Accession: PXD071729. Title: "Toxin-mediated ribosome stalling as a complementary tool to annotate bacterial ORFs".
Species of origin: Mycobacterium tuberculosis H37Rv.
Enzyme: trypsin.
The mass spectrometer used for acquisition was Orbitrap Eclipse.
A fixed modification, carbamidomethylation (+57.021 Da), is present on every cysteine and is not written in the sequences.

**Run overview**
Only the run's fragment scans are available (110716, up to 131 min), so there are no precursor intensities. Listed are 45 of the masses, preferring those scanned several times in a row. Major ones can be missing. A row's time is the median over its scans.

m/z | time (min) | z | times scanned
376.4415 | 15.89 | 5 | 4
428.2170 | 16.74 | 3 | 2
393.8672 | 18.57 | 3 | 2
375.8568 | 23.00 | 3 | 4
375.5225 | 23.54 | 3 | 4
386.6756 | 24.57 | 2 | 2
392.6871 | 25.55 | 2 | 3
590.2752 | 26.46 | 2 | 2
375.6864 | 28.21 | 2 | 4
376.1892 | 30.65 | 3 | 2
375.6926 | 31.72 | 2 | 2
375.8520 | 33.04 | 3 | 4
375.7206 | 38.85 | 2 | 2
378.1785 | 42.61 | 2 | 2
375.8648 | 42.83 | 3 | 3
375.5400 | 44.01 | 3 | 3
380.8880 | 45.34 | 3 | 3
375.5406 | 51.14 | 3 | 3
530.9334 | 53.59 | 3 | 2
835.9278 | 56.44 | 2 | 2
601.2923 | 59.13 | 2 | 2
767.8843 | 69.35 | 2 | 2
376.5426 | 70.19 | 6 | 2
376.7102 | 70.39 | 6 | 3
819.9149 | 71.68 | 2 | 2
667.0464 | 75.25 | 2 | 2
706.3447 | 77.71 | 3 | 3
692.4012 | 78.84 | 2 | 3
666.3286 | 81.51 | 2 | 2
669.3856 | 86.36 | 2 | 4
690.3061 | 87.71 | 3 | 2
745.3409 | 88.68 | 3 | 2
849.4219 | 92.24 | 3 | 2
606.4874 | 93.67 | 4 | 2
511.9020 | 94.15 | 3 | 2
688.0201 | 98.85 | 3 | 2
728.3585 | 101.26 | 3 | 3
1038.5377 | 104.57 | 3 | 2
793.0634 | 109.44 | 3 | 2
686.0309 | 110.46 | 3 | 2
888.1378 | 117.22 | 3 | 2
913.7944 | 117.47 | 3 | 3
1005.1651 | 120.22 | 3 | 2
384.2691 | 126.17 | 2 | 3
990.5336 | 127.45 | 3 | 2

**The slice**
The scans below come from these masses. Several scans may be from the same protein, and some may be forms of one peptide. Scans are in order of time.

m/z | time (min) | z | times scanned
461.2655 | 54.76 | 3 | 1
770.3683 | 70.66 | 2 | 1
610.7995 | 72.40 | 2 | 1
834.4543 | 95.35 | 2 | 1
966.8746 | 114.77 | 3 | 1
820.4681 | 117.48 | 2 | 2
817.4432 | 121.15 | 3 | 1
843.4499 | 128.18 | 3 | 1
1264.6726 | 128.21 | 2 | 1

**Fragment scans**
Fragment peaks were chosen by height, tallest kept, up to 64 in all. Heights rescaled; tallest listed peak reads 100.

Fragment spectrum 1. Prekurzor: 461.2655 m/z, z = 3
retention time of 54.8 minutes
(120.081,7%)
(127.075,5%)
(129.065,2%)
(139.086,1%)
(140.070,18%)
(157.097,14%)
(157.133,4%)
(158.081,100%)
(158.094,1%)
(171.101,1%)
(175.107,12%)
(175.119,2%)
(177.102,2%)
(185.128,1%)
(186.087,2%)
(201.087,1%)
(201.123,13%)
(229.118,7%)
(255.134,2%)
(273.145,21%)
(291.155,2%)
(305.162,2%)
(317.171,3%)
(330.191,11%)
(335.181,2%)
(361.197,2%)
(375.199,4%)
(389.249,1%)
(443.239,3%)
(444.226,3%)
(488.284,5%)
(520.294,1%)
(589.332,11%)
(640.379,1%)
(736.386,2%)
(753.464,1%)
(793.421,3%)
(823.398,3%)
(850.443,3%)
Likeliest peptide: ALASTGQLSVHAVK
Conf.: good, 90%
Competing matches: none
Matched peaks: 157.133: a2, 185.128: b2, 520.294: y10++, 640.379: y6, 753.464: y7
Apparently also in the isolation window: AGGFTLAER, charge 2, m/z 461.24; its peaks: 129.065: b2, 175.119: y1, 186.087: b3, 375.199: y3, 488.284: y4, 589.332: y5, 793.421: y7, 850.443: y8

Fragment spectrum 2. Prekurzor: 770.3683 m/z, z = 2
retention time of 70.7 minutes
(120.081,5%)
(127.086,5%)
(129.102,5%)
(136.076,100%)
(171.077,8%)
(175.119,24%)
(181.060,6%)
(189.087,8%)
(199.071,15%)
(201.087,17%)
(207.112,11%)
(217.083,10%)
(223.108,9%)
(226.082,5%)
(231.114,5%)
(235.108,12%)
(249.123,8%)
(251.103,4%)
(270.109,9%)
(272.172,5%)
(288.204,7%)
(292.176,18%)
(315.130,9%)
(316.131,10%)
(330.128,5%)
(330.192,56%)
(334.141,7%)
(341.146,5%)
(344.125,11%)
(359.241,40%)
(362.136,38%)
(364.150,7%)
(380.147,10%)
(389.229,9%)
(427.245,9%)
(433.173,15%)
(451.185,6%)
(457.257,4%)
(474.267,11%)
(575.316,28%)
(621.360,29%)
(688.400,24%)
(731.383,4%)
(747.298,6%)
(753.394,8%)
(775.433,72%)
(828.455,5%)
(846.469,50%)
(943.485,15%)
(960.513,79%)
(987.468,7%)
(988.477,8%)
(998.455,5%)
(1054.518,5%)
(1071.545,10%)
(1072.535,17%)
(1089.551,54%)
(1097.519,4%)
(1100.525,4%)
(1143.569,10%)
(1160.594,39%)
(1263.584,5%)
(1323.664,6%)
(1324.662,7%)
Likeliest peptide: ESYAENASLTDALR
Conf.: firm, 99%
Competing matches: none
Matched peaks: 136.076: imm. Y, 175.119: y1, 189.087: a2, 199.071: b2-H2O, 201.087: int(AE), 207.112: int(YA-CO), 217.083: b2, 223.108: int(SY-CO), 235.108: int(YA), 251.103: int(SY), 288.204: y2, 315.130: int(AEN), 359.241: y3, 362.136: b3-H2O, 364.150: int(YAE), 380.147: b3, 433.173: b4-H2O, 451.185: b4, 474.267: y4, 575.316: y5, 688.400: y6, 747.298: b7-H2O, 775.433: y7, 828.455: y8-H2O, 846.469: y8, 943.485: y9-NH3, 960.513: y9, 1071.545: y10-H2O, 1072.535: y10-NH3, 1089.551: y10, 1143.569: y11-NH3, 1160.594: y11, 1323.664: y12, 1324.662: y12 13C

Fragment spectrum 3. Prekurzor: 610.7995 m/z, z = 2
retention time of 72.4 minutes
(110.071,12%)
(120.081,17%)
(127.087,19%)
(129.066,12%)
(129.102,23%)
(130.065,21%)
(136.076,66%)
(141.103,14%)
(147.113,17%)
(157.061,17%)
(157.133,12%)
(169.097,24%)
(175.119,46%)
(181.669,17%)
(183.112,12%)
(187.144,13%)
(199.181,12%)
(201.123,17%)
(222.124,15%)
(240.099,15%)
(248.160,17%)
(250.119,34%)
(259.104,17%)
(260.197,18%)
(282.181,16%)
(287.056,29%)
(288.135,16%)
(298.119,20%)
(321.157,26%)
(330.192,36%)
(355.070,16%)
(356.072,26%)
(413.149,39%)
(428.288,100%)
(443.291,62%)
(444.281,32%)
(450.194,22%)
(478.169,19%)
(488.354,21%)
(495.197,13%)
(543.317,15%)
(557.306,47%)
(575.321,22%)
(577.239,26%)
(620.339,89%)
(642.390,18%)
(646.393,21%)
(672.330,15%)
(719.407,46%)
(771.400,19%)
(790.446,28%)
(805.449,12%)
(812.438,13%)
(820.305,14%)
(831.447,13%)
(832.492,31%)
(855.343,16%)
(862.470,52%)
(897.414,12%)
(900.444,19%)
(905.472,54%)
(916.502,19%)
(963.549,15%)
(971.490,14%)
Likeliest peptide: EWDAVSLTGSR
Conf.: firm, 99%
Competing matches: none
Matched peaks: 175.119: y1, 288.135: a2, 298.119: b2-H2O, 413.149: b3-H2O, 620.339: y6, 719.407: y7, 790.446: y8, 905.472: y9

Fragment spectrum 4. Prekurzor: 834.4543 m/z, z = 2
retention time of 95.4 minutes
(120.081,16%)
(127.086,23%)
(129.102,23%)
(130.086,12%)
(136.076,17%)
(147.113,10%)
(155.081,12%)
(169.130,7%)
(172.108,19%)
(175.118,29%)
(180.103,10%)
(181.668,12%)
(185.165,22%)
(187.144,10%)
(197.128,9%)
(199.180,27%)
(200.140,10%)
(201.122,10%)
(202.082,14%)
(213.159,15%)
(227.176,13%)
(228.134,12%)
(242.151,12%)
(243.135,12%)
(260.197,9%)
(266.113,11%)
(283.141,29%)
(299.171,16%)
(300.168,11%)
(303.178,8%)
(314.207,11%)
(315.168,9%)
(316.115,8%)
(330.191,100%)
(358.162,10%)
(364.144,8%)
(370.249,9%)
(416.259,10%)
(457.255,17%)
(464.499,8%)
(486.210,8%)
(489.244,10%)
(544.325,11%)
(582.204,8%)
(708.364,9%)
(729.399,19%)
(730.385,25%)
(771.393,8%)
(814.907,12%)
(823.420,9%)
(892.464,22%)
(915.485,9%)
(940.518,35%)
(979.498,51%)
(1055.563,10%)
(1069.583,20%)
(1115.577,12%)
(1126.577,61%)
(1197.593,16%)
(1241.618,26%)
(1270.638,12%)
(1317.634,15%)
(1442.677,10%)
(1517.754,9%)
Likeliest peptide: LVTLDGPEIGALAAGDR
Conf.: good, 90%
Competing matches: LVTLDGEPIGALAAGDR, speculative, 10%
Two adjacent residues could be the other way round.
Matched peaks (first sequence): 175.118: y1, 185.165: a2, 213.159: b2, 242.151: int(IGA), 314.207: b3, 489.244: y5, 730.385: y8, 1069.583: y11, 1126.577: y12, 1241.618: y13
Apparently also in the isolation window: LLEDAFSYANQLGAR, charge 2, m/z 834.42; its peaks: 227.176: b2, 303.178: y3, 416.259: y4, 729.399: y7, 892.464: y8, 979.498: y9

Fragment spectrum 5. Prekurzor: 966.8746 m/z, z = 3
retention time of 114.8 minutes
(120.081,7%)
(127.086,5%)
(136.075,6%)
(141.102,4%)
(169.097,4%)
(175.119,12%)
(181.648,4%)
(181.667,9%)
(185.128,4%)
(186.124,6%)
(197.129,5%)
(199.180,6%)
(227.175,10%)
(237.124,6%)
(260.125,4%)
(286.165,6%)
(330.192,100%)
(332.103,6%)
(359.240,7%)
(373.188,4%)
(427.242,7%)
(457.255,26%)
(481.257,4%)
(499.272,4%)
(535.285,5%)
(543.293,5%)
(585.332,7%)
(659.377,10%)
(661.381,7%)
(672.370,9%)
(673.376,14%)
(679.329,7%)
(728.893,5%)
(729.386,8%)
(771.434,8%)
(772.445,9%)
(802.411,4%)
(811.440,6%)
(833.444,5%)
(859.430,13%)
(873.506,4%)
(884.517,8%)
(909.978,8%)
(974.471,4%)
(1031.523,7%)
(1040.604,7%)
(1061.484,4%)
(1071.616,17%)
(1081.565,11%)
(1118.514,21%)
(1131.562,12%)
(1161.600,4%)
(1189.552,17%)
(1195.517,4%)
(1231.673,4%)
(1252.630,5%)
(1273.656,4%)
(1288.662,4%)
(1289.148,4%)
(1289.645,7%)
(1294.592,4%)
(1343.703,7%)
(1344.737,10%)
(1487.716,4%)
Likeliest peptide: LALDEPHLLQTLGAGTNLGVLVSGPAGVGK isolated at M+1
Conf.: good, 85%
Competing matches: other, speculative, 15%
Matched peaks: 185.128: b2, 186.124: y2-H2O, 585.332: y7, 672.370: y8, 673.376: y8 13C, 771.434: y9, 772.445: y9 13C, 884.517: y10, 1040.604: y12, 1231.673: b11, 1344.737: b12

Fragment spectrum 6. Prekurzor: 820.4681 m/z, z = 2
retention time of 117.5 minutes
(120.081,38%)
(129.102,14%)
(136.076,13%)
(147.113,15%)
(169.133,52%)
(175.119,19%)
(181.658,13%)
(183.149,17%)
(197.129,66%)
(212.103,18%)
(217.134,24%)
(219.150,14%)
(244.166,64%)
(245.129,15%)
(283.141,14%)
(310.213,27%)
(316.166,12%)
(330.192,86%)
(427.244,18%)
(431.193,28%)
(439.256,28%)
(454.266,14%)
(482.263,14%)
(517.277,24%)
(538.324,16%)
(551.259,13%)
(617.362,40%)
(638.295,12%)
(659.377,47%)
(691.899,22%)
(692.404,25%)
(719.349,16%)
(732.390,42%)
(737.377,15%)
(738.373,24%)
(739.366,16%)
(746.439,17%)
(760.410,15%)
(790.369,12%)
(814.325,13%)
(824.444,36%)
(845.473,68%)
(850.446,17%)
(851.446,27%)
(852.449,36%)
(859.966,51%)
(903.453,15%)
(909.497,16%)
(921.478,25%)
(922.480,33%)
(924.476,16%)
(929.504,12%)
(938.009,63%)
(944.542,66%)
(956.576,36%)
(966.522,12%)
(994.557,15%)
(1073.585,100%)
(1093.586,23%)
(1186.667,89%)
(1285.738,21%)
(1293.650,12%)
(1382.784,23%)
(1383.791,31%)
Likeliest peptide: SGLPVIEVLDTELVR
Conf.: firm, 99%
Competing matches: none
Matched peaks: 175.119: y1, 310.213: int(LPV), 439.256: int(PVIE), 454.266: b5, 538.324: int(PVIEV), 617.362: y5, 691.899: y12++, 692.404: y12++ 13C, 732.390: y6, 845.473: y7, 944.542: y8, 1073.585: y9, 1186.667: y10, 1285.738: y11, 1382.784: y12, 1383.791: y12 13C
Apparently also in the isolation window: TALATLDHTRPTIGAQAVGIAQGALDAAIAYTK, charge 4, m/z 820.70; its peaks: 147.113: y1, 482.263: y4, 852.449: y8, 924.476: b9, 1093.586: y11

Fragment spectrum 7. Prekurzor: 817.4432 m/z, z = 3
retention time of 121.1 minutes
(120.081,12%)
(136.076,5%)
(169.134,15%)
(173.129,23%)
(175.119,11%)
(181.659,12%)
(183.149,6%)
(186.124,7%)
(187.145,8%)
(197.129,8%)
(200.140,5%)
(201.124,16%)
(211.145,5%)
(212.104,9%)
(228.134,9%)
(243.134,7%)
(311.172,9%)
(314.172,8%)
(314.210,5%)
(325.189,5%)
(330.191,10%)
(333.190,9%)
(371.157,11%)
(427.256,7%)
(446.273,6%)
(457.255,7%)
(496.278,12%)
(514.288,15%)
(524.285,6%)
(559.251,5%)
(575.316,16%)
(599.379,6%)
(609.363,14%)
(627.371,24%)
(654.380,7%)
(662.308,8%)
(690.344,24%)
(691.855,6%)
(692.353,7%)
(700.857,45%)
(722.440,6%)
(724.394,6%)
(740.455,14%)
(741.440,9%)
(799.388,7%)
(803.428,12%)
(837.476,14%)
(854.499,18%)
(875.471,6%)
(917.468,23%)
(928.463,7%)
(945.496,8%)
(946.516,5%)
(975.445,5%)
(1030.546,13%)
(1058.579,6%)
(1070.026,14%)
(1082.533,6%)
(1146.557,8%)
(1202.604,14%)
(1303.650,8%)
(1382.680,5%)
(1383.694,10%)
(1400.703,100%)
Likeliest peptide: SLLEALLNPVPTGDLNLDEIASR
Conf.: firm, 99%
Competing matches: none
Matched peaks: 169.134: int(PV-CO), 173.129: a2, 175.119: y1, 197.129: int(PV), 200.140: int(LN-CO), 201.124: b2, 212.104: int(NP), 228.134: int(LN), 243.134: int(LE), 311.172: int(NPV), 314.172: int(LEA), 314.210: b3, 325.189: int(LNP), 333.190: y3, 371.157: int(PTGD), 427.256: int(LLEA), 446.273: y4, 496.278: b5-H2O, 514.288: b5, 575.316: y5, 599.379: a6, 609.363: b6-H2O, 627.371: b6, 690.344: y6, 691.855: y13-H2O++, 692.353: y13-H2O++ 13C, 700.857: y13++, 722.440: b7-H2O, 740.455: b7, 803.428: y7, 837.476: b8-NH3, 854.499: b8, 917.468: y8, 1030.546: y9, 1202.604: y11, 1303.650: y12, 1382.680: y13-H2O, 1400.703: y13

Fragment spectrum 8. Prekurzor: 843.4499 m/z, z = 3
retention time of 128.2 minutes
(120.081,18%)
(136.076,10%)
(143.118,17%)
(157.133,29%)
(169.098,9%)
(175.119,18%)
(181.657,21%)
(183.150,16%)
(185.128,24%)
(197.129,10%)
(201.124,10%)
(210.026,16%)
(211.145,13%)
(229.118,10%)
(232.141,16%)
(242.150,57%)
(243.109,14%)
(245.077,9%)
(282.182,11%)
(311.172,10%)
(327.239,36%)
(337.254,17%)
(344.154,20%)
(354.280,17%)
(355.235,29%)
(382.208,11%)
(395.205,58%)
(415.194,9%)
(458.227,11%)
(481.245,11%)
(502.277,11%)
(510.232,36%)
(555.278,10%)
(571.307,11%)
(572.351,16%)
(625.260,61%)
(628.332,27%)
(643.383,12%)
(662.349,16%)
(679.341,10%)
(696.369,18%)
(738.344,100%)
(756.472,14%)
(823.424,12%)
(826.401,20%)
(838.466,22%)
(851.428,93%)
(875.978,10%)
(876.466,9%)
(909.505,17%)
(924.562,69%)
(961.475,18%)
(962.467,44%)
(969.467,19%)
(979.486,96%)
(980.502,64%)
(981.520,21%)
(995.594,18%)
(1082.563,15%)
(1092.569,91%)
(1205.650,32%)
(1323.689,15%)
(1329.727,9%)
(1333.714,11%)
Likeliest peptide: ALGISADPIAATNQLIQLLDDYGR
Conf.: firm, 99%
Competing matches: none
Matched peaks: 136.076: imm. Y, 157.133: a2, 175.119: y1, 183.150: int(PI-CO), 185.128: b2, 201.124: int(IS), 211.145: int(PI), 232.141: y2, 242.150: b3, 243.109: int(NQ), 282.182: int(PIA), 327.239: a4, 344.154: int(TNQ), 355.235: b4, 395.205: y3, 415.194: int(ATNQ), 481.245: y8-H2O++, 510.232: y4, 625.260: y5, 628.332: b7, 738.344: y6, 838.466: b9, 851.428: y7, 909.505: b10, 961.475: y8-H2O, 962.467: y8-NH3, 979.486: y8, 1092.569: y9, 1205.650: y10, 1323.689: b14, 1333.714: y11
Apparently also in the isolation window: IDTQLPNWWGPILAPALAGVGALR, charge 3, m/z 843.80; its peaks: 229.118: b2, 458.227: b4, 571.307: b5, 572.351: y6, 756.472: y8, 924.562: y10

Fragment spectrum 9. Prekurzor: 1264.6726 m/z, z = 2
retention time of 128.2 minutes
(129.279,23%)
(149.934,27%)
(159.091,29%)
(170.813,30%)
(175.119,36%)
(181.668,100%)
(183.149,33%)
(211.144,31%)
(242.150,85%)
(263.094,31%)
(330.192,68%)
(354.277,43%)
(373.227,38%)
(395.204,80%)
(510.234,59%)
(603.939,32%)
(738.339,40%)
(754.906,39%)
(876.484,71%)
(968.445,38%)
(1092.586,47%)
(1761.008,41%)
The same neutral mass as scan 8, at another charge and at about the same time. Shared peaks include scan 8's b3, y1, y3, y4, y6 and y9.
Likeliest peptide: ALGISADPIAATNQLIQLLDDYGR
Conf.: good, 90%
Competing matches: none
Matched peaks: 175.119: y1, 242.150: b3, 395.204: y3, 510.234: y4, 738.339: y6, 1092.586: y9

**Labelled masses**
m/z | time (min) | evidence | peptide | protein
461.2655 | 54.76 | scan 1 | ALASTGQLSVHAVK | Conserved ATPase (P96281)
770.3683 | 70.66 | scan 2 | ESYAENASLTDALR | prcA
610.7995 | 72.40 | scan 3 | EWDAVSLTGSR | Conserved ATPase (P96281)
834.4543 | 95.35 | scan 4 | LVTLDGPEIGALAAGDR | Conserved ATPase (P96281)
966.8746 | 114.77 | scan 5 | LALDEPHLLQTLGAGTNLGVLVSGPAGVGK isolated at M+1 | Conserved ATPase (P96281)
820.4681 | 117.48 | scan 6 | SGLPVIEVLDTELVR | Rv3575c
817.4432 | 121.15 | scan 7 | SLLEALLNPVPTGDLNLDEIASR | Conserved ATPase (P96281)
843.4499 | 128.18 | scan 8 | ALGISADPIAATNQLIQLLDDYGR | Conserved protein (O05848)
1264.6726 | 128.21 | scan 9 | ALGISADPIAATNQLIQLLDDYGR | Conserved protein (O05848)

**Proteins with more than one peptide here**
- Scans 1, 3, 4, 5 and 7: 5 peptides of Conserved ATPase (Rv0435c, P96281). These scans cover residues 42-52, 231-260, 273-289, 378-400 and 517-530 of its 728 residues.